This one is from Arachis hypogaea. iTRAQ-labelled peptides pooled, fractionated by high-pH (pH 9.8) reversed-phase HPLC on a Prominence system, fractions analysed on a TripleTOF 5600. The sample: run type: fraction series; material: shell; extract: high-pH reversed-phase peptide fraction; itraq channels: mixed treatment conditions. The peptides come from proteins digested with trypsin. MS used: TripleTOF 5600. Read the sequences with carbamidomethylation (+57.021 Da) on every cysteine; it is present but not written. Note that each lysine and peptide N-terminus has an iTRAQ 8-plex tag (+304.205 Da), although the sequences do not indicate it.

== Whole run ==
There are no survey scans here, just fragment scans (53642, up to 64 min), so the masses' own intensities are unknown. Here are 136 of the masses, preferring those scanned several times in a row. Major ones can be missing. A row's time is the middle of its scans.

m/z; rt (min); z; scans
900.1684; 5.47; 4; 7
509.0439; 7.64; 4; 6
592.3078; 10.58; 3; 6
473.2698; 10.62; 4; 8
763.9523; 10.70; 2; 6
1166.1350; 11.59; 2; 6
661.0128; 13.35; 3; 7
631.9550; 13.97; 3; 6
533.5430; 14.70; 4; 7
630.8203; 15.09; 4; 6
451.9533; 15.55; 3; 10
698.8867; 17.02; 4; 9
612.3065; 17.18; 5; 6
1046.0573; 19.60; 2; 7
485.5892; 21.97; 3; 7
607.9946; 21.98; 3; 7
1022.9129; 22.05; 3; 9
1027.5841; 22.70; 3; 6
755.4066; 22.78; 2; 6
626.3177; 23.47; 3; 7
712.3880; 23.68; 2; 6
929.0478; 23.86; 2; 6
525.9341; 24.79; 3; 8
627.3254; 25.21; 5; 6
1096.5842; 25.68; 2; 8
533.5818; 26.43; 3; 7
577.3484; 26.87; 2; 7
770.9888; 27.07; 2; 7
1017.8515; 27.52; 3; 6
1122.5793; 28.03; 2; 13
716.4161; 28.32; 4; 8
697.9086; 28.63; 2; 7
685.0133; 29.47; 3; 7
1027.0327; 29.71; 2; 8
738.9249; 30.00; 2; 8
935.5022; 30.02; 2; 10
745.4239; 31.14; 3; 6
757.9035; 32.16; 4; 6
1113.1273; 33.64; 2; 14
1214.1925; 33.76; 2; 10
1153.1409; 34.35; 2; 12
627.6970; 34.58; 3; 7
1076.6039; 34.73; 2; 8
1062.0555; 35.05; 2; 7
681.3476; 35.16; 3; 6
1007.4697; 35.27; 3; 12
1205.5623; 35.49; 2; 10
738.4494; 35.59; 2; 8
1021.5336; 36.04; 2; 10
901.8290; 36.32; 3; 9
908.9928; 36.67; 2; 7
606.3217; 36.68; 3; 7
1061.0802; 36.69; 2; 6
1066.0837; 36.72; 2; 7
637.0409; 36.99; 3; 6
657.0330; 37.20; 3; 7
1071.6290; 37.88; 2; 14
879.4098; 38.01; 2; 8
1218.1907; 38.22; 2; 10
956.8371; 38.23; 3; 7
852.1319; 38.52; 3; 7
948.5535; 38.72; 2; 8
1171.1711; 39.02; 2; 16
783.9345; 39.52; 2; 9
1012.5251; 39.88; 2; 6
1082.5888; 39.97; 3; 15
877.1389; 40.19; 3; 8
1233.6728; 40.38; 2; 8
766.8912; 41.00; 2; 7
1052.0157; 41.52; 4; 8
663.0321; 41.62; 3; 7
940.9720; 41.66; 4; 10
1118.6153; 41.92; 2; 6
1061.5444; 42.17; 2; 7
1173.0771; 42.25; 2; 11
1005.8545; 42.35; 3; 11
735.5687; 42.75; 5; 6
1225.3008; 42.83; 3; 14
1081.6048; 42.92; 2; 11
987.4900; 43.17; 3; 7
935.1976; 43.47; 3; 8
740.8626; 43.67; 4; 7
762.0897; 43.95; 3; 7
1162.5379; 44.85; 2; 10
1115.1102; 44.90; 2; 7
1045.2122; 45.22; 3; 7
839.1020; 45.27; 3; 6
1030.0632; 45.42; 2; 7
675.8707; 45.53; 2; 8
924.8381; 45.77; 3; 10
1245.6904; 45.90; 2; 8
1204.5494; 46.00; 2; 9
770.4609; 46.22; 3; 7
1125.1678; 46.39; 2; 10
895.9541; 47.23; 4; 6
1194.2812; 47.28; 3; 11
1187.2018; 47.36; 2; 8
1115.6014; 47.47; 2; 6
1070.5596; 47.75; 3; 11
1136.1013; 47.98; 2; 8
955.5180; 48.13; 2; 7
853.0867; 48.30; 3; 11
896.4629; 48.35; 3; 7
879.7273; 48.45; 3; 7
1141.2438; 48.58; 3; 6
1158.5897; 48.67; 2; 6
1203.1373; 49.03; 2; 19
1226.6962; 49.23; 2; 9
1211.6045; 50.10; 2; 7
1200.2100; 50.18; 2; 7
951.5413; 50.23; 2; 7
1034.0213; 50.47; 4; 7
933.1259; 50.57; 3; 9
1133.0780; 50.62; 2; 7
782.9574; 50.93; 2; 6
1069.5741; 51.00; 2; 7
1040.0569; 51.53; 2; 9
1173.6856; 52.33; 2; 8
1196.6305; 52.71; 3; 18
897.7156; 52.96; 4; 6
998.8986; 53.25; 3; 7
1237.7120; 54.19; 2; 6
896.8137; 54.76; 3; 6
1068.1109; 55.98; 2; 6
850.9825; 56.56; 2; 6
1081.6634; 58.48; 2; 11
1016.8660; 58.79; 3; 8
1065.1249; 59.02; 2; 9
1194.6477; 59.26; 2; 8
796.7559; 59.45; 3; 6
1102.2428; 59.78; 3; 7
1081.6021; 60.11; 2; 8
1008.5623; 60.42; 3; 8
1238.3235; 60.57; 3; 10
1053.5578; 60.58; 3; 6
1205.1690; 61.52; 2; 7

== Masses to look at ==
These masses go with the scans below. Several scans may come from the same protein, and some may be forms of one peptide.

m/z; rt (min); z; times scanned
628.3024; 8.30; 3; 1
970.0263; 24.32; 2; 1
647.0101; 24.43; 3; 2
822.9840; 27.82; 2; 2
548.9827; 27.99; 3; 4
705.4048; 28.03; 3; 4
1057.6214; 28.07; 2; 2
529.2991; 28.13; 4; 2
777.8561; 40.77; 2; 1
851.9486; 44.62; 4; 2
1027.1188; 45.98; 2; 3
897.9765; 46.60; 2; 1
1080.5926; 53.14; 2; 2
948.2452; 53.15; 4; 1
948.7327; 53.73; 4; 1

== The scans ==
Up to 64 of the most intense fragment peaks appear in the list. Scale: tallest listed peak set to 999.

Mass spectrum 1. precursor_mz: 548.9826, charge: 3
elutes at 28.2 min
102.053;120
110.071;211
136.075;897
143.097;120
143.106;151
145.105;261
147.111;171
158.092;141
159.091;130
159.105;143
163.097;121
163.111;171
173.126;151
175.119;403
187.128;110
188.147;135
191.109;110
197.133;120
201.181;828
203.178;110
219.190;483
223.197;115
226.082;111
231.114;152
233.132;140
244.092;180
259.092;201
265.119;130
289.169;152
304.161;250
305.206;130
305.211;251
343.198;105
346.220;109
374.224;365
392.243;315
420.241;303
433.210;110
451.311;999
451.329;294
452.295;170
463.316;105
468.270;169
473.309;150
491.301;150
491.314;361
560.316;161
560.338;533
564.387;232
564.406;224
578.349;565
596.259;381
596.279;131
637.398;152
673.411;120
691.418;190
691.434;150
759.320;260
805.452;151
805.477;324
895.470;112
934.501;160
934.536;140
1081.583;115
Candidate peptides:
* ATTINEFLK [99%]
Source protein: Uncharacterized protein (Ahy_B09g096866, A0A444XMP8)
Interpreted peaks:
102.053;120 [?]
110.071;211 [?]
136.075;897 [?]
143.097;120 [?]
143.106;151 [?]
145.105;261 [?]
147.111;171 [?]
158.092;141 [?]
159.091;130 [?]
159.105;143 [?]
163.097;121 [?]
163.111;171 [?]
173.126;151 [?]
175.119;403 [?]
187.128;110 [?]
188.147;135 [?]
191.109;110 [?]
197.133;120 [?]
201.181;828 [?]
203.178;110 [?]
219.190;483 [?]
223.197;115 [?]
226.082;111 [?]
231.114;152 [?]
233.132;140 [?]
244.092;180 [?]
259.092;201 [?]
265.119;130 [?]
289.169;152 [?]
304.161;250 [?]
305.206;130 [?]
305.211;251 [?]
343.198;105 [?]
346.220;109 [?]
374.224;365 [?]
392.243;315 [?]
420.241;303 [?]
433.210;110 [?]
451.311;999 [?]
451.329;294 [?]
452.295;170 [?]
463.316;105 [?]
468.270;169 [?]
473.309;150 [?]
491.301;150 [?]
491.314;361 [?]
560.316;161 [?]
560.338;533 [b_3-H2O]
564.387;232 [?]
564.406;224 [y_2]
578.349;565 [b_3]
596.259;381 [?]
596.279;131 [?]
637.398;152 [?]
673.411;120 [?]
691.418;190 [?]
691.434;150 [b_4]
759.320;260 [?]
805.452;151 [?]
805.477;324 [b_5]
895.470;112 [?]
934.501;160 [?]
934.536;140 [?]
1081.583;115 [b_7]

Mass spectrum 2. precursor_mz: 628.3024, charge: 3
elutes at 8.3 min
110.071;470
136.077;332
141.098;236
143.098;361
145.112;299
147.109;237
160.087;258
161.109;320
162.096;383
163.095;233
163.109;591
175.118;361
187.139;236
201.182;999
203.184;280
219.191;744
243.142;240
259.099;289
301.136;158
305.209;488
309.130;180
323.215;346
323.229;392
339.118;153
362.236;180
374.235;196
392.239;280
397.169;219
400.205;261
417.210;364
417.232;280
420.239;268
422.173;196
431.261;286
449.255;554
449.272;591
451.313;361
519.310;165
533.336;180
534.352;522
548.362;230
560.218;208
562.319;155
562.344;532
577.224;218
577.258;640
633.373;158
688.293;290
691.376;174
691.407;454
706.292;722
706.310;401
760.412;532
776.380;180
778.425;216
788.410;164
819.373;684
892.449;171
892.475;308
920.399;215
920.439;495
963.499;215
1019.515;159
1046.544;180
Candidate peptides:
* SGIESNATLECGGQR [99%]
Source protein: aldehyde dehydrogenase (NAD(+)) (Ahy_B01g054897, A0A445AUI1)
Interpreted peaks:
110.071;470 [?]
136.077;332 [?]
141.098;236 [?]
143.098;361 [?]
145.112;299 [?]
147.109;237 [?]
160.087;258 [?]
161.109;320 [?]
162.096;383 [?]
163.095;233 [?]
163.109;591 [?]
175.118;361 [y_1]
187.139;236 [?]
201.182;999 [?]
203.184;280 [?]
219.191;744 [?]
243.142;240 [?]
259.099;289 [?]
301.136;158 [?]
305.209;488 [?]
309.130;180 [?]
323.215;346 [?]
323.229;392 [?]
339.118;153 [?]
362.236;180 [?]
374.235;196 [?]
392.239;280 [b_1]
397.169;219 [?]
400.205;261 [?]
417.210;364 [?]
417.232;280 [?]
420.239;268 [?]
422.173;196 [?]
431.261;286 [b_2-H2O]
449.255;554 [?]
449.272;591 [b_2]
451.313;361 [?]
519.310;165 [?]
533.336;180 [?]
534.352;522 [a_3]
548.362;230 [?]
560.218;208 [y_5-NH3]
562.319;155 [?]
562.344;532 [b_3]
577.224;218 [?]
577.258;640 [y_5]
633.373;158 [?]
688.293;290 [y_6-H2O]
691.376;174 [?]
691.407;454 [?]
706.292;722 [y_6]
706.310;401 [?]
760.412;532 [b_5-H2O]
776.380;180 [?]
778.425;216 [b_5]
788.410;164 [?]
819.373;684 [y_7]
892.449;171 [?]
892.475;308 [b_6]
920.399;215 [?]
920.439;495 [y_8]
963.499;215 [b_7]
1019.515;159 [?]
1046.544;180 [b_8-H2O]

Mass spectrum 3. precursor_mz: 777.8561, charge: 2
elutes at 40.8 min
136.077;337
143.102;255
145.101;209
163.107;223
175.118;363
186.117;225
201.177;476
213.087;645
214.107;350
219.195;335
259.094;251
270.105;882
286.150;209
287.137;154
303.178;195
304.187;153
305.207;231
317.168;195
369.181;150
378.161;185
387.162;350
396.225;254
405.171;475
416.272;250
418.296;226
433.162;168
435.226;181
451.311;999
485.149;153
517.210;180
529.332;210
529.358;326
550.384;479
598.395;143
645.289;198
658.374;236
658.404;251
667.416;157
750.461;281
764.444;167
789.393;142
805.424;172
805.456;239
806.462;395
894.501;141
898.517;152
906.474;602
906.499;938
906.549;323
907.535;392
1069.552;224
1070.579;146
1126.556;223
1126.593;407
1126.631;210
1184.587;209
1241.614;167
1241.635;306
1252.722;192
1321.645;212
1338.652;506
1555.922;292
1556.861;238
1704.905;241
Candidate peptides: none found

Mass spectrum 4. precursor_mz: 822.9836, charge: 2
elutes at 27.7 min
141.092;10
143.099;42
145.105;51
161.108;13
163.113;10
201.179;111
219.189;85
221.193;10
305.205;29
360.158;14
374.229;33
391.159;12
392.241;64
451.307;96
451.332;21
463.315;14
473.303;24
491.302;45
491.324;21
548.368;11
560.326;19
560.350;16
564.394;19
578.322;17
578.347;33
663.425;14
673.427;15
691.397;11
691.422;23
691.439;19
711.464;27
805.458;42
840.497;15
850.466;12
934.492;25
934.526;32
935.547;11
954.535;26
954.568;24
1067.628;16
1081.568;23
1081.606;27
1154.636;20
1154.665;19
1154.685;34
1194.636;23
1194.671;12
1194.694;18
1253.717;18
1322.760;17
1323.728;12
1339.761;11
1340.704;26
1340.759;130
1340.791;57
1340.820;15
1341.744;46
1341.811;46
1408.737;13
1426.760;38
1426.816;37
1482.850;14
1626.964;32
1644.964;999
Candidate peptides:
* SVSINEFLK [90%]
Interpreted peaks:
141.092;10 [?]
143.099;42 [?]
145.105;51 [?]
161.108;13 [?]
163.113;10 [?]
201.179;111 [?]
219.189;85 [?]
221.193;10 [?]
305.205;29 [?]
360.158;14 [?]
374.229;33 [?]
391.159;12 [?]
392.241;64 [b_1]
451.307;96 [y_1]
451.332;21 [?]
463.315;14 [a_2]
473.303;24 [b_2-H2O]
491.302;45 [b_2]
491.324;21 [?]
548.368;11 [?]
560.326;19 [b_3-H2O]
560.350;16 [?]
564.394;19 [y_2]
578.322;17 [?]
578.347;33 [b_3]
663.425;14 [a_4]
673.427;15 [b_4-H2O]
691.397;11 [?]
691.422;23 [b_4]
691.439;19 [?]
711.464;27 [y_3]
805.458;42 [b_5]
840.497;15 [y_4]
850.466;12 [?]
934.492;25 [?]
934.526;32 [b_6]
935.547;11 [?]
954.535;26 [?]
954.568;24 [y_5]
1067.628;16 [y_6]
1081.568;23 [b_7]
1081.606;27 [?]
1154.636;20 [?]
1154.665;19 [y_7]
1154.685;34 [?]
1194.636;23 [?]
1194.671;12 [b_8]
1194.694;18 [?]
1253.717;18 [y_8]
1322.760;17 [?]
1323.728;12 [?]
1339.761;11 [?]
1340.704;26 [?]
1340.759;130 [?]
1340.791;57 [?]
1340.820;15 [?]
1341.744;46 [?]
1341.811;46 [?]
1408.737;13 [?]
1426.760;38 [?]
1426.816;37 [?]
1482.850;14 [?]
1626.964;32 [?]
1644.964;999 [parent]

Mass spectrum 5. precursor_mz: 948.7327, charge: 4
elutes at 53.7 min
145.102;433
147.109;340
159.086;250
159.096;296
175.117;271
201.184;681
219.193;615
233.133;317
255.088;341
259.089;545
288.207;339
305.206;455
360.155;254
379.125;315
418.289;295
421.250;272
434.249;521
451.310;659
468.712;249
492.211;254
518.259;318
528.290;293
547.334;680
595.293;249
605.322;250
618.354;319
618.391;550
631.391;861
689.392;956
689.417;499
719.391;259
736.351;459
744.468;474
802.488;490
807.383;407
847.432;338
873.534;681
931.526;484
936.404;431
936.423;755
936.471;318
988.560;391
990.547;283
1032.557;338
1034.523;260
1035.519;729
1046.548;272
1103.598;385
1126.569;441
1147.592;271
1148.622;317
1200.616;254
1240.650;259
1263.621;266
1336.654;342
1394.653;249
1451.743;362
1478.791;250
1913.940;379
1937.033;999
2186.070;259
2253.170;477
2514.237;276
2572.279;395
Candidate peptides:
* ELAALETWNN[Deamidated]GKPYEQSFNDELPLFVR isolated at M+2 [60%]
* ELAALETWN[Deamidated]NGKPYEQSFNDELPLFVR isolated at M+2 [15%]
* ELAALETWNNGKPYEQSFNDELPLFVR isolated at M+3 [5%]
Source protein: aldehyde dehydrogenase (NAD(+)) (Ahy_B01g054897, A0A445AUI1)
Interpreted peaks under the best match:
145.102;433 [?]
147.109;340 [?]
159.086;250 [?]
159.096;296 [?]
175.117;271 [y_1]
201.184;681 [?]
219.193;615 [?]
233.133;317 [?]
255.088;341 [?]
259.089;545 [?]
288.207;339 [?]
305.206;455 [?]
360.155;254 [?]
379.125;315 [?]
418.289;295 [?]
421.250;272 [y_3]
434.249;521 [b_1]
451.310;659 [?]
468.712;249 [?]
492.211;254 [?]
518.259;318 [?]
528.290;293 [?]
547.334;680 [b_2]
595.293;249 [?]
605.322;250 [?]
618.354;319 [?]
618.391;550 [?]
631.391;861 [y_5]
689.392;956 [?]
689.417;499 [b_4]
719.391;259 [int NN[Deamidated]GK]
736.351;459 [?]
744.468;474 [y_6]
802.488;490 [b_5]
807.383;407 [?]
847.432;338 [?]
873.534;681 [?]
931.526;484 [b_6]
936.404;431 [?]
936.423;755 [?]
936.471;318 [?]
988.560;391 [y_8]
990.547;283 [?]
1032.557;338 [b_7]
1034.523;260 [y_23^3+]
1035.519;729 [?]
1046.548;272 [?]
1103.598;385 [?]
1126.569;441 [?]
1147.592;271 [?]
1148.622;317 [?]
1200.616;254 [?]
1240.650;259 [?]
1263.621;266 [?]
1336.654;342 [y_11]
1394.653;249 [?]
1451.743;362 [?]
1478.791;250 [?]
1913.940;379 [?]
1937.033;999 [b_12]
2186.070;259 [?]
2253.170;477 [?]
2514.237;276 [?]
2572.279;395 [y_19]

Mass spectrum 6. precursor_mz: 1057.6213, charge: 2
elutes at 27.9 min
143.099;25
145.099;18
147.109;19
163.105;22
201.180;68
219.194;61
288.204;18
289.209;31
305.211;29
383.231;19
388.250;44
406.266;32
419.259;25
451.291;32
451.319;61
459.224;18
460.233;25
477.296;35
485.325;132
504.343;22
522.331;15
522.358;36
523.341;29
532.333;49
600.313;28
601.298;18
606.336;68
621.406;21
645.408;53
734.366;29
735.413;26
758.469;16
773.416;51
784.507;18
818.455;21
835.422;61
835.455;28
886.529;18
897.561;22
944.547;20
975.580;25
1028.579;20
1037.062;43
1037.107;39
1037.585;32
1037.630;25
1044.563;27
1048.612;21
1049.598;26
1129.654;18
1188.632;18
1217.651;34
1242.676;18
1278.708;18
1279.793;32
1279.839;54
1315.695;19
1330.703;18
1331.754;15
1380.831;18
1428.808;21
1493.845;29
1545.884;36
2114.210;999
Candidate peptides:
* TAEQTPLTALYVAK [90%]
Source protein: aldehyde dehydrogenase (NAD(+)) (Ahy_B01g054897, A0A445AUI1)
Interpreted peaks:
143.099;25 [?]
145.099;18 [?]
147.109;19 [?]
163.105;22 [?]
201.180;68 [?]
219.194;61 [?]
288.204;18 [?]
289.209;31 [?]
305.211;29 [cleaved tag]
383.231;19 [?]
388.250;44 [?]
406.266;32 [b_1]
419.259;25 [?]
451.291;32 [?]
451.319;61 [y_1]
459.224;18 [?]
460.233;25 [?]
477.296;35 [b_2]
485.325;132 [?]
504.343;22 [y_2-H2O]
522.331;15 [?]
522.358;36 [y_2]
523.341;29 [?]
532.333;49 [?]
600.313;28 [?]
601.298;18 [?]
606.336;68 [b_3]
621.406;21 [?]
645.408;53 [?]
734.366;29 [?]
735.413;26 [?]
758.469;16 [?]
773.416;51 [?]
784.507;18 [?]
818.455;21 [?]
835.422;61 [?]
835.455;28 [b_5]
886.529;18 [?]
897.561;22 [y_5]
944.547;20 [?]
975.580;25 [?]
1028.579;20 [?]
1037.062;43 [?]
1037.107;39 [?]
1037.585;32 [?]
1037.630;25 [?]
1044.563;27 [?]
1048.612;21 [parent-H2O^2+]
1049.598;26 [?]
1129.654;18 [?]
1188.632;18 [?]
1217.651;34 [b_9]
1242.676;18 [?]
1278.708;18 [?]
1279.793;32 [y_9]
1279.839;54 [?]
1315.695;19 [?]
1330.703;18 [?]
1331.754;15 [?]
1380.831;18 [y_10]
1428.808;21 [?]
1493.845;29 [b_11]
1545.884;36 [?]
2114.210;999 [?]

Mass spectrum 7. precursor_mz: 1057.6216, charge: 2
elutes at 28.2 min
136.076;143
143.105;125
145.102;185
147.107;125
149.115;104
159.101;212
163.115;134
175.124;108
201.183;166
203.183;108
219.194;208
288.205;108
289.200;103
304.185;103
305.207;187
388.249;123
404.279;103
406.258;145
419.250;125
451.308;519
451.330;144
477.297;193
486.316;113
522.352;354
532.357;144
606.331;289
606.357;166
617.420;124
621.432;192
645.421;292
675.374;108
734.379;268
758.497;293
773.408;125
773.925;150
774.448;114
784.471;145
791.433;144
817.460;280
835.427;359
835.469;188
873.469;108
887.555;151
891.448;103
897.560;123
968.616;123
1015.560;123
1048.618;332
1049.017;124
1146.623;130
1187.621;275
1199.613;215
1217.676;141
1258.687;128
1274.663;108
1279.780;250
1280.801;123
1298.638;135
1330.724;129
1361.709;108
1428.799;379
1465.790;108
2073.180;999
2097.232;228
Same precursor as scan 6 and at about the same time. Recurring here: scan 6's b_1, b_2, b_3, b_9, y_1, y_2, y_5 and y_9.
Candidate peptides:
* TAEQTPLTALYVAK [99%]
Source protein: aldehyde dehydrogenase (NAD(+)) (Ahy_B01g054897, A0A445AUI1)
Interpreted peaks:
136.076;143 [Imm-Y]
143.105;125 [?]
145.102;185 [?]
147.107;125 [?]
149.115;104 [?]
159.101;212 [?]
163.115;134 [?]
175.124;108 [?]
201.183;166 [?]
203.183;108 [?]
219.194;208 [?]
288.205;108 [?]
289.200;103 [?]
304.185;103 [?]
305.207;187 [?]
388.249;123 [?]
404.279;103 [?]
406.258;145 [b_1]
419.250;125 [?]
451.308;519 [y_1]
451.330;144 [?]
477.297;193 [b_2]
486.316;113 [?]
522.352;354 [y_2]
532.357;144 [?]
606.331;289 [b_3]
606.357;166 [?]
617.420;124 [?]
621.432;192 [y_3]
645.421;292 [?]
675.374;108 [?]
734.379;268 [?]
758.497;293 [?]
773.408;125 [?]
773.925;150 [?]
774.448;114 [?]
784.471;145 [y_4]
791.433;144 [?]
817.460;280 [?]
835.427;359 [b_5]
835.469;188 [?]
873.469;108 [?]
887.555;151 [?]
891.448;103 [?]
897.560;123 [y_5]
968.616;123 [y_6]
1015.560;123 [?]
1048.618;332 [parent-H2O^2+]
1049.017;124 [?]
1146.623;130 [b_8]
1187.621;275 [?]
1199.613;215 [?]
1217.676;141 [b_9]
1258.687;128 [?]
1274.663;108 [?]
1279.780;250 [y_9]
1280.801;123 [?]
1298.638;135 [?]
1330.724;129 [b_10]
1361.709;108 [?]
1428.799;379 [?]
1465.790;108 [?]
2073.180;999 [?]
2097.232;228 [?]

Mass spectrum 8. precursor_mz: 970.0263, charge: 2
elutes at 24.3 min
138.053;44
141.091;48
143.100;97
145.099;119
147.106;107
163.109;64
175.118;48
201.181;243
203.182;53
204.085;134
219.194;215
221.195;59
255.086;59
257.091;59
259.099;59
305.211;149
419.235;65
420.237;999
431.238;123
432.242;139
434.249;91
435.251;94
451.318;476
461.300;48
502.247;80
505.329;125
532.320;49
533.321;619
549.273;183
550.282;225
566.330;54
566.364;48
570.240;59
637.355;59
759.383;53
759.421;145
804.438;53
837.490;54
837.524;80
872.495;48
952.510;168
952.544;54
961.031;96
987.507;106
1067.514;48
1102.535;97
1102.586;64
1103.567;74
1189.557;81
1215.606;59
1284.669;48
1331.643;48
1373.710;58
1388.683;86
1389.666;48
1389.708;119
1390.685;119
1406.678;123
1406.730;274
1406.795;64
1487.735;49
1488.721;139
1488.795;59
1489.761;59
Candidate peptides:
* DLPELDDSIADK [99%]
Source protein: peptidylprolyl isomerase (Ahy_B07g088718, A0A444YFA4)
Interpreted peaks:
138.053;44 [?]
141.091;48 [?]
143.100;97 [?]
145.099;119 [?]
147.106;107 [?]
163.109;64 [?]
175.118;48 [?]
201.181;243 [?]
203.182;53 [?]
204.085;134 [?]
219.194;215 [?]
221.195;59 [?]
255.086;59 [?]
257.091;59 [?]
259.099;59 [?]
305.211;149 [cleaved tag]
419.235;65 [?]
420.237;999 [b_1]
431.238;123 [?]
432.242;139 [?]
434.249;91 [?]
435.251;94 [?]
451.318;476 [y_1]
461.300;48 [?]
502.247;80 [?]
505.329;125 [a_2]
532.320;49 [?]
533.321;619 [b_2]
549.273;183 [?]
550.282;225 [?]
566.330;54 [?]
566.364;48 [?]
570.240;59 [int PELDD]
637.355;59 [?]
759.383;53 [?]
759.421;145 [b_4]
804.438;53 [?]
837.490;54 [y_5]
837.524;80 [?]
872.495;48 [b_5]
952.510;168 [y_6]
952.544;54 [?]
961.031;96 [parent-H2O^2+]
987.507;106 [b_6]
1067.514;48 [?]
1102.535;97 [b_7]
1102.586;64 [?]
1103.567;74 [?]
1189.557;81 [?]
1215.606;59 [?]
1284.669;48 [b_9-H2O]
1331.643;48 [?]
1373.710;58 [b_10]
1388.683;86 [?]
1389.666;48 [?]
1389.708;119 [y_10-NH3]
1390.685;119 [?]
1406.678;123 [?]
1406.730;274 [y_10]
1406.795;64 [?]
1487.735;49 [?]
1488.721;139 [b_11]
1488.795;59 [?]
1489.761;59 [?]

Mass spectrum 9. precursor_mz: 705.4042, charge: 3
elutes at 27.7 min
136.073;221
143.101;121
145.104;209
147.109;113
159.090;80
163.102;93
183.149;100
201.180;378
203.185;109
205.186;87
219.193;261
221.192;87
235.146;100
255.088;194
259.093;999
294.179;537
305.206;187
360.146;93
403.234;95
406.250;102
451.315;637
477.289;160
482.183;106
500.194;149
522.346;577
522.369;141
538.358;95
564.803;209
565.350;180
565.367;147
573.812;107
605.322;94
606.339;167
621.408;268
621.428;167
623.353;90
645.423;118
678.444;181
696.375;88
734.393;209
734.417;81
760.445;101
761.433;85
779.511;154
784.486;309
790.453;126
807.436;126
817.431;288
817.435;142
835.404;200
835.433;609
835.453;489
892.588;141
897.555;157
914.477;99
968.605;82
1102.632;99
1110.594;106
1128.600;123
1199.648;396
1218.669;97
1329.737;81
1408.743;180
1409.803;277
Same neutral mass as scan 6, in a different charge state and at about the same time. Shared peaks include scan 6's b_2, b_3, b_5, y_1, y_2 and y_5.
Candidate peptides:
* TAEQTPLTALYVAK [99%]
Source protein: aldehyde dehydrogenase (NAD(+)) (Ahy_B01g054897, A0A445AUI1)
Interpreted peaks:
136.073;221 [Imm-Y]
143.101;121 [?]
145.104;209 [?]
147.109;113 [?]
159.090;80 [?]
163.102;93 [?]
183.149;100 [?]
201.180;378 [?]
203.185;109 [?]
205.186;87 [?]
219.193;261 [?]
221.192;87 [?]
235.146;100 [?]
255.088;194 [?]
259.093;999 [?]
294.179;537 [?]
305.206;187 [?]
360.146;93 [?]
403.234;95 [?]
406.250;102 [?]
451.315;637 [y_1]
477.289;160 [b_2]
482.183;106 [?]
500.194;149 [?]
522.346;577 [y_2]
522.369;141 [?]
538.358;95 [?]
564.803;209 [?]
565.350;180 [?]
565.367;147 [?]
573.812;107 [?]
605.322;94 [?]
606.339;167 [b_3]
621.408;268 [?]
621.428;167 [y_3]
623.353;90 [?]
645.423;118 [?]
678.444;181 [?]
696.375;88 [?]
734.393;209 [b_4]
734.417;81 [?]
760.445;101 [?]
761.433;85 [?]
779.511;154 [?]
784.486;309 [y_4]
790.453;126 [?]
807.436;126 [?]
817.431;288 [?]
817.435;142 [b_5-H2O]
835.404;200 [?]
835.433;609 [?]
835.453;489 [b_5]
892.588;141 [?]
897.555;157 [y_5]
914.477;99 [b_6-H2O]
968.605;82 [y_6]
1102.632;99 [?]
1110.594;106 [?]
1128.600;123 [b_8-H2O]
1199.648;396 [b_9-H2O]
1218.669;97 [?]
1329.737;81 [?]
1408.743;180 [?]
1409.803;277 [?]

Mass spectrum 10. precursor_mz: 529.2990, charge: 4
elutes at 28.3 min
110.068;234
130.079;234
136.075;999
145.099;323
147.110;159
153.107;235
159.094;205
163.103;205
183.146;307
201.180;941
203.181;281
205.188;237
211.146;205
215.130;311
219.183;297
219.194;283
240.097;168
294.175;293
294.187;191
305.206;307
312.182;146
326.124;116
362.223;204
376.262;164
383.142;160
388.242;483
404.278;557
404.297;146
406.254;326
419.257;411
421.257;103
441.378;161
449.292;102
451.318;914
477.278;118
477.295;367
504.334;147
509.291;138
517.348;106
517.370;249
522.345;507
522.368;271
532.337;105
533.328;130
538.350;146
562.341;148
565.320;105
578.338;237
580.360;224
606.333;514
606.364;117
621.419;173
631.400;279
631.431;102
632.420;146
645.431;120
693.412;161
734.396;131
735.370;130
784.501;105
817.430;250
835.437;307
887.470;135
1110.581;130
The same neutral mass as scan 9, in a different charge state. Recurring here: scan 9's b_2, b_3, b_4, b_5, y_1, y_2, y_3 and y_4.
Candidate peptides:
* TAEQTPLTALYVAK [99%]
Source protein: aldehyde dehydrogenase (NAD(+)) (Ahy_B01g054897, A0A445AUI1)
Interpreted peaks:
110.068;234 [?]
130.079;234 [?]
136.075;999 [Imm-Y]
145.099;323 [?]
147.110;159 [?]
153.107;235 [?]
159.094;205 [?]
163.103;205 [?]
183.146;307 [?]
201.180;941 [?]
203.181;281 [?]
205.188;237 [?]
211.146;205 [?]
215.130;311 [?]
219.183;297 [?]
219.194;283 [?]
240.097;168 [?]
294.175;293 [?]
294.187;191 [?]
305.206;307 [?]
312.182;146 [?]
326.124;116 [?]
362.223;204 [?]
376.262;164 [?]
383.142;160 [?]
388.242;483 [?]
404.278;557 [?]
404.297;146 [?]
406.254;326 [b_1]
419.257;411 [?]
421.257;103 [?]
441.378;161 [?]
449.292;102 [y_5^2+]
451.318;914 [y_1]
477.278;118 [?]
477.295;367 [b_2]
504.334;147 [?]
509.291;138 [?]
517.348;106 [?]
517.370;249 [?]
522.345;507 [y_2]
522.368;271 [?]
532.337;105 [?]
533.328;130 [?]
538.350;146 [?]
562.341;148 [?]
565.320;105 [?]
578.338;237 [a_3]
580.360;224 [?]
606.333;514 [b_3]
606.364;117 [?]
621.419;173 [y_3]
631.400;279 [y_9-H2O^2+]
631.431;102 [?]
632.420;146 [?]
645.431;120 [?]
693.412;161 [?]
734.396;131 [b_4]
735.370;130 [?]
784.501;105 [y_4]
817.430;250 [b_5-H2O]
835.437;307 [b_5]
887.470;135 [?]
1110.581;130 [?]

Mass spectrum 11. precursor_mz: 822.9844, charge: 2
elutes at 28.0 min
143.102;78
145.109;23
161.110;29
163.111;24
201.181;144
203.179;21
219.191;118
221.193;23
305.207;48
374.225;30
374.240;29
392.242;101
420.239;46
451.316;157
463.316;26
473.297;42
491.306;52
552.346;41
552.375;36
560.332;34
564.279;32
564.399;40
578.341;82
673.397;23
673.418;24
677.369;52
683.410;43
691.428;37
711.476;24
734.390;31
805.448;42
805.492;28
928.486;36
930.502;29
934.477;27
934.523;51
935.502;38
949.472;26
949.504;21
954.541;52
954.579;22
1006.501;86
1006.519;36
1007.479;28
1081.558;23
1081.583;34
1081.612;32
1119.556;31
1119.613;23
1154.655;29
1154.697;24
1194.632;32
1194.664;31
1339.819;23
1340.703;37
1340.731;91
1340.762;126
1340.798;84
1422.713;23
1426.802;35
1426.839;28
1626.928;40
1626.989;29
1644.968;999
The same precursor as scan 4 and at about the same time. Recurring here: scan 4's b_4, b_6, b_7, b_8, y_1, y_2, y_3 and y_7.
Candidate peptides:
* SVSINEFLK [90%]
Interpreted peaks:
143.102;78 [?]
145.109;23 [?]
161.110;29 [?]
163.111;24 [?]
201.181;144 [?]
203.179;21 [?]
219.191;118 [?]
221.193;23 [?]
305.207;48 [?]
374.225;30 [?]
374.240;29 [?]
392.242;101 [b_1]
420.239;46 [?]
451.316;157 [y_1]
463.316;26 [a_2]
473.297;42 [b_2-H2O]
491.306;52 [b_2]
552.346;41 [?]
552.375;36 [?]
560.332;34 [b_3-H2O]
564.279;32 [?]
564.399;40 [y_2]
578.341;82 [b_3]
673.397;23 [?]
673.418;24 [b_4-H2O]
677.369;52 [?]
683.410;43 [?]
691.428;37 [b_4]
711.476;24 [y_3]
734.390;31 [?]
805.448;42 [?]
805.492;28 [?]
928.486;36 [?]
930.502;29 [?]
934.477;27 [?]
934.523;51 [b_6]
935.502;38 [?]
949.472;26 [?]
949.504;21 [?]
954.541;52 [y_5]
954.579;22 [?]
1006.501;86 [?]
1006.519;36 [?]
1007.479;28 [?]
1081.558;23 [?]
1081.583;34 [b_7]
1081.612;32 [?]
1119.556;31 [?]
1119.613;23 [?]
1154.655;29 [y_7]
1154.697;24 [?]
1194.632;32 [?]
1194.664;31 [b_8]
1339.819;23 [?]
1340.703;37 [?]
1340.731;91 [?]
1340.762;126 [?]
1340.798;84 [?]
1422.713;23 [?]
1426.802;35 [?]
1426.839;28 [?]
1626.928;40 [?]
1626.989;29 [?]
1644.968;999 [parent]

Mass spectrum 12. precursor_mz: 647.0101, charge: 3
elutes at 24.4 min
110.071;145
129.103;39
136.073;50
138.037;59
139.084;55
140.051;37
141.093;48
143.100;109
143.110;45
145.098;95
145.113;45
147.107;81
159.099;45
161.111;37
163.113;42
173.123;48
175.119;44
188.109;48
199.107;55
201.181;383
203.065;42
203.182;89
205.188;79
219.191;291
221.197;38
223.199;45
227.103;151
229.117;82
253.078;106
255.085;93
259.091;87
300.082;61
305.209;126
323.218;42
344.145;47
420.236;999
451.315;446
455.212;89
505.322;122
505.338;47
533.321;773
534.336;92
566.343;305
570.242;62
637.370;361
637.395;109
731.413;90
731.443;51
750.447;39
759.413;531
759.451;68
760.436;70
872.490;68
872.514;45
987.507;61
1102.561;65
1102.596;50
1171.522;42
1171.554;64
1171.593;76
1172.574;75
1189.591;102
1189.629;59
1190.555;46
Same neutral mass as scan 8, in a different charge state and at about the same time. Shared peaks include that scan's b_1, b_2, b_4, b_5 and y_1.
Candidate peptides:
* DLPELDDSIADK [99%]
Source protein: peptidylprolyl isomerase (Ahy_B07g088718, A0A444YFA4)
Interpreted peaks:
110.071;145 [?]
129.103;39 [?]
136.073;50 [?]
138.037;59 [?]
139.084;55 [?]
140.051;37 [?]
141.093;48 [?]
143.100;109 [?]
143.110;45 [?]
145.098;95 [?]
145.113;45 [?]
147.107;81 [?]
159.099;45 [?]
161.111;37 [?]
163.113;42 [?]
173.123;48 [?]
175.119;44 [?]
188.109;48 [?]
199.107;55 [int PE-CO]
201.181;383 [?]
203.065;42 [int DS]
203.182;89 [?]
205.188;79 [?]
219.191;291 [?]
221.197;38 [?]
223.199;45 [?]
227.103;151 [int PE]
229.117;82 [int LD]
253.078;106 [?]
255.085;93 [?]
259.091;87 [?]
300.082;61 [?]
305.209;126 [cleaved tag]
323.218;42 [?]
344.145;47 [int LDD]
420.236;999 [b_1]
451.315;446 [y_1]
455.212;89 [int PELD]
505.322;122 [a_2]
505.338;47 [?]
533.321;773 [b_2]
534.336;92 [?]
566.343;305 [y_2]
570.242;62 [int PELDD]
637.370;361 [y_3]
637.395;109 [?]
731.413;90 [?]
731.443;51 [?]
750.447;39 [?]
759.413;531 [b_4]
759.451;68 [?]
760.436;70 [?]
872.490;68 [?]
872.514;45 [b_5]
987.507;61 [?]
1102.561;65 [b_7]
1102.596;50 [?]
1171.522;42 [?]
1171.554;64 [?]
1171.593;76 [b_8-H2O]
1172.574;75 [?]
1189.591;102 [b_8]
1189.629;59 [?]
1190.555;46 [?]

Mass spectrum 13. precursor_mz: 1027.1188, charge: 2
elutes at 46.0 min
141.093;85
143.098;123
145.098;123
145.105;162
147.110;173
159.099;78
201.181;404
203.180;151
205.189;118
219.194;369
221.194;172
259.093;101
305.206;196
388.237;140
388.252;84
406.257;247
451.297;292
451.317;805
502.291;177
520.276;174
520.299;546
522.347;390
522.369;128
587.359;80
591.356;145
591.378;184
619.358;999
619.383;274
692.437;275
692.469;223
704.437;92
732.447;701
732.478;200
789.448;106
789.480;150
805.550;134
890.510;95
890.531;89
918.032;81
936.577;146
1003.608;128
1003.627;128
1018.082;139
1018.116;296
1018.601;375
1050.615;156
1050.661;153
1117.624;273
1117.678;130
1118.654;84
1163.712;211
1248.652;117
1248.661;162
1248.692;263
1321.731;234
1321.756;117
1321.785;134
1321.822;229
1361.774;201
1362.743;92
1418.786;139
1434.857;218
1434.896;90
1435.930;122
Candidate peptides:
* TNVIGTLNMLGLAK [99%]
Source protein: UDP-glucuronate decarboxylase (Ahy_B03g068404, A0A445A9Z7)
Interpreted peaks:
141.093;85 [?]
143.098;123 [?]
145.098;123 [?]
145.105;162 [?]
147.110;173 [?]
159.099;78 [?]
201.181;404 [?]
203.180;151 [?]
205.189;118 [?]
219.194;369 [?]
221.194;172 [?]
259.093;101 [?]
305.206;196 [?]
388.237;140 [?]
388.252;84 [?]
406.257;247 [b_1]
451.297;292 [?]
451.317;805 [y_1]
502.291;177 [b_2-H2O]
520.276;174 [?]
520.299;546 [b_2]
522.347;390 [y_2]
522.369;128 [?]
587.359;80 [?]
591.356;145 [?]
591.378;184 [a_3]
619.358;999 [?]
619.383;274 [b_3]
692.437;275 [?]
692.469;223 [y_4]
704.437;92 [?]
732.447;701 [b_4]
732.478;200 [?]
789.448;106 [?]
789.480;150 [b_5]
805.550;134 [y_5]
890.510;95 [?]
890.531;89 [b_6]
918.032;81 [?]
936.577;146 [y_6]
1003.608;128 [b_7]
1003.627;128 [?]
1018.082;139 [?]
1018.116;296 [parent-H2O^2+]
1018.601;375 [parent-NH3^2+]
1050.615;156 [y_7]
1050.661;153 [?]
1117.624;273 [?]
1117.678;130 [?]
1118.654;84 [?]
1163.712;211 [y_8]
1248.652;117 [?]
1248.661;162 [?]
1248.692;263 [b_9]
1321.731;234 [?]
1321.756;117 [?]
1321.785;134 [y_10]
1321.822;229 [?]
1361.774;201 [b_10]
1362.743;92 [?]
1418.786;139 [b_11]
1434.857;218 [y_11]
1434.896;90 [?]
1435.930;122 [?]

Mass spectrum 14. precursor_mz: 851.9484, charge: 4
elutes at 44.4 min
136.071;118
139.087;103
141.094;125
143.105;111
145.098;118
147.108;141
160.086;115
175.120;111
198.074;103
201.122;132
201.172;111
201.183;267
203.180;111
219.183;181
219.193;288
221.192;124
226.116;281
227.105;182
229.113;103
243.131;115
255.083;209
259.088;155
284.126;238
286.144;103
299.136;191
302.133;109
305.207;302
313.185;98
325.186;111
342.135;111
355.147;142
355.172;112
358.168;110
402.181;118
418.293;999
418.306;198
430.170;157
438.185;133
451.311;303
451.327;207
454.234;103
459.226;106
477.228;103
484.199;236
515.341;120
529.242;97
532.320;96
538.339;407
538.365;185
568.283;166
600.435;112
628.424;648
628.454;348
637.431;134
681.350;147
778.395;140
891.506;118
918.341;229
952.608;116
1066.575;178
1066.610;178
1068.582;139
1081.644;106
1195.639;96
Candidate peptides:
* LPLPQVENLPEGAESTMDIPSNMVSK [90%]
Source protein: Glycosyltransferase (Ahy_B10g101298, A0A444WZ78)
Interpreted peaks:
136.071;118 [?]
139.087;103 [?]
141.094;125 [?]
143.105;111 [?]
145.098;118 [?]
147.108;141 [?]
160.086;115 [?]
175.120;111 [?]
198.074;103 [?]
201.122;132 [?]
201.172;111 [?]
201.183;267 [?]
203.180;111 [?]
219.183;181 [?]
219.193;288 [?]
221.192;124 [?]
226.116;281 [?]
227.105;182 [?]
229.113;103 [?]
243.131;115 [?]
255.083;209 [?]
259.088;155 [?]
284.126;238 [?]
286.144;103 [?]
299.136;191 [?]
302.133;109 [?]
305.207;302 [cleaved tag]
313.185;98 [?]
325.186;111 [int PQV]
342.135;111 [?]
355.147;142 [?]
355.172;112 [?]
358.168;110 [?]
402.181;118 [?]
418.293;999 [b_1]
418.306;198 [?]
430.170;157 [int PSNM]
438.185;133 [?]
451.311;303 [y_1]
451.327;207 [?]
454.234;103 [?]
459.226;106 [?]
477.228;103 [?]
484.199;236 [int PEGAE]
515.341;120 [b_2]
529.242;97 [int PSNMV]
532.320;96 [?]
538.339;407 [y_2]
538.365;185 [?]
568.283;166 [?]
600.435;112 [a_3]
628.424;648 [b_3]
628.454;348 [?]
637.431;134 [?]
681.350;147 [int PQVENL]
778.395;140 [?]
891.506;118 [?]
918.341;229 [?]
952.608;116 [b_6]
1066.575;178 [y_7]
1066.610;178 [?]
1068.582;139 [?]
1081.644;106 [b_7]
1195.639;96 [?]

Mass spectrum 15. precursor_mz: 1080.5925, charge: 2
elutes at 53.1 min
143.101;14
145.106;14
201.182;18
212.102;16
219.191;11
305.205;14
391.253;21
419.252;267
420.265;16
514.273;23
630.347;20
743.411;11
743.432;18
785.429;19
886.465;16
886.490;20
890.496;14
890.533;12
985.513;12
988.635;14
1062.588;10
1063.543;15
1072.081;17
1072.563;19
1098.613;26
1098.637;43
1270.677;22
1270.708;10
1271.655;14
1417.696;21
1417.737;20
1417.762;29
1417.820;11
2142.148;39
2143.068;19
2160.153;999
Candidate peptides:
* NPNLFGDLVTSALGQGPR [90%]
Source protein: Uncharacterized protein (Ahy_B01g055614, A0A445AWS5)
Interpreted peaks:
143.101;14 [?]
145.106;14 [?]
201.182;18 [?]
212.102;16 [?]
219.191;11 [?]
305.205;14 [?]
391.253;21 [a_1]
419.252;267 [b_1]
420.265;16 [?]
514.273;23 [y_5]
630.347;20 [b_3]
743.411;11 [?]
743.432;18 [b_4]
785.429;19 [y_8]
886.465;16 [y_9]
886.490;20 [?]
890.496;14 [b_5]
890.533;12 [?]
985.513;12 [?]
988.635;14 [?]
1062.588;10 [?]
1063.543;15 [?]
1072.081;17 [parent-NH3^2+]
1072.563;19 [?]
1098.613;26 [?]
1098.637;43 [y_11]
1270.677;22 [y_13]
1270.708;10 [?]
1271.655;14 [?]
1417.696;21 [?]
1417.737;20 [y_14]
1417.762;29 [?]
1417.820;11 [?]
2142.148;39 [?]
2143.068;19 [?]
2160.153;999 [parent]

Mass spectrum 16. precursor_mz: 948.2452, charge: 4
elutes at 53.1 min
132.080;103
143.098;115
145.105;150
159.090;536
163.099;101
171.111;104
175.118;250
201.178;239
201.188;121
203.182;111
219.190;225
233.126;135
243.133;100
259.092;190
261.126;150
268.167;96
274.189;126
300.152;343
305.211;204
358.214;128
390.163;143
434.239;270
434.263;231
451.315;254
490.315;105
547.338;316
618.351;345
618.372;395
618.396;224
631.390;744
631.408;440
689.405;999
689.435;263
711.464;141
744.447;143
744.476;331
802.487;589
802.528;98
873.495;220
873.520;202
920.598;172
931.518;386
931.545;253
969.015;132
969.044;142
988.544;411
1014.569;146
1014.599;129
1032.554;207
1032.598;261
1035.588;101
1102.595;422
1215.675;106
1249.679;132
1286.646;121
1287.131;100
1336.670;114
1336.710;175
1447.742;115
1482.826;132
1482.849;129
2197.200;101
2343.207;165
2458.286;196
Candidate peptides:
* ELAALETWNN[Deamidated]GKPYEQSFNDELPLFVR [85%]
* ELAALETWN[Deamidated]NGKPYEQSFNDELPLFVR [10%]
Source protein: aldehyde dehydrogenase (NAD(+)) (Ahy_B01g054897, A0A445AUI1)
Interpreted peaks under the best match:
132.080;103 [?]
143.098;115 [?]
145.105;150 [?]
159.090;536 [Imm-W]
163.099;101 [?]
171.111;104 [?]
175.118;250 [y_1]
201.178;239 [?]
201.188;121 [?]
203.182;111 [?]
219.190;225 [?]
233.126;135 [?]
243.133;100 [int LE]
259.092;190 [?]
261.126;150 [?]
268.167;96 [?]
274.189;126 [y_2]
300.152;343 [?]
305.211;204 [cleaved tag]
358.214;128 [int PLF]
390.163;143 [int PYE]
434.239;270 [?]
434.263;231 [b_1]
451.315;254 [?]
490.315;105 [?]
547.338;316 [b_2]
618.351;345 [?]
618.372;395 [b_3]
618.396;224 [?]
631.390;744 [y_5]
631.408;440 [?]
689.405;999 [b_4]
689.435;263 [?]
711.464;141 [?]
744.447;143 [?]
744.476;331 [y_6]
802.487;589 [b_5]
802.528;98 [?]
873.495;220 [?]
873.520;202 [y_7]
920.598;172 [?]
931.518;386 [?]
931.545;253 [b_6]
969.015;132 [?]
969.044;142 [b_12^2+]
988.544;411 [y_8]
1014.569;146 [b_7-H2O]
1014.599;129 [?]
1032.554;207 [?]
1032.598;261 [b_7]
1035.588;101 [?]
1102.595;422 [y_9]
1215.675;106 [?]
1249.679;132 [y_10]
1286.646;121 [y_19^2+]
1287.131;100 [?]
1336.670;114 [y_11]
1336.710;175 [?]
1447.742;115 [b_10]
1482.826;132 [?]
1482.849;129 [?]
2197.200;101 [b_14]
2343.207;165 [y_17]
2458.286;196 [y_18]

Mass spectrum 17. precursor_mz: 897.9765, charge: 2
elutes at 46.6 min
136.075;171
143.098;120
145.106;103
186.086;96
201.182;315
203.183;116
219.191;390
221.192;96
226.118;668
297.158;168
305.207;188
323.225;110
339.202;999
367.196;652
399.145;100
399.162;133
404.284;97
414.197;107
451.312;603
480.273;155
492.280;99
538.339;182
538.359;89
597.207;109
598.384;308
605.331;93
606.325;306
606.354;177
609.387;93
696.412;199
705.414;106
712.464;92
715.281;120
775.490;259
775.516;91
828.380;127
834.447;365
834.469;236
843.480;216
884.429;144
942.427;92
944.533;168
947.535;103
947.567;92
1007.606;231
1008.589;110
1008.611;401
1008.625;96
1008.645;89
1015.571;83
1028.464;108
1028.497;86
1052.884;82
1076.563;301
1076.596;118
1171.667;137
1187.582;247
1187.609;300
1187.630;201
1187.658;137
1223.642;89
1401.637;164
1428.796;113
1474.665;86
Candidate peptides: not identified

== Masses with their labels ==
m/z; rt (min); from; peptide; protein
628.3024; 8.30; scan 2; SGIESNATLECGGQR; aldehyde dehydrogenase (NAD(+)) (A0A445AUI1)
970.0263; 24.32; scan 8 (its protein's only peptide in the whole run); DLPELDDSIADK; peptidylprolyl isomerase (A0A444YFA4) (rests on one peptide)
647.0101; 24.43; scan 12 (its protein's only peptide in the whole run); DLPELDDSIADK; peptidylprolyl isomerase (A0A444YFA4) (rests on one peptide)
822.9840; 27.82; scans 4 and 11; SVSINEFLK; -
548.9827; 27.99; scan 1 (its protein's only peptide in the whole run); ATTINEFLK; Uncharacterized protein (A0A444XMP8) (rests on one peptide)
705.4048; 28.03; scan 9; TAEQTPLTALYVAK; aldehyde dehydrogenase (NAD(+)) (A0A445AUI1)
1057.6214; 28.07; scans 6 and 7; TAEQTPLTALYVAK; aldehyde dehydrogenase (NAD(+)) (A0A445AUI1)
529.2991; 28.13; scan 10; TAEQTPLTALYVAK; aldehyde dehydrogenase (NAD(+)) (A0A445AUI1)
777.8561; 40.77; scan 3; unassigned; -
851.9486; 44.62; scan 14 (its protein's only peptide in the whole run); LPLPQVENLPEGAESTMDIPSNMVSK; Glycosyltransferase (A0A444WZ78) (rests on one peptide)
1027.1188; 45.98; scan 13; TNVIGTLNMLGLAK; UDP-glucuronate decarboxylase (A0A445A9Z7)
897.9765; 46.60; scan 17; unassigned; -
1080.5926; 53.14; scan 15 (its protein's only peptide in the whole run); NPNLFGDLVTSALGQGPR; Uncharacterized protein (A0A445AWS5) (rests on one peptide)
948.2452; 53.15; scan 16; ELAALETWNN[Deamidated]GKPYEQSFNDELPLFVR (site uncertain); aldehyde dehydrogenase (NAD(+)) (A0A445AUI1)
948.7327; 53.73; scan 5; ELAALETWNN[Deamidated]GKPYEQSFNDELPLFVR isolated at M+2 (uncertain); aldehyde dehydrogenase (NAD(+)) (A0A445AUI1)

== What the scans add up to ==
- Scans 2, 5, 6, 7, 9, 10 and 16: 3 peptides of aldehyde dehydrogenase (NAD(+)) (Ahy_B01g054897, A0A445AUI1). These scans cover residues 140-166, 232-245 and 398-412 of its 540 residues.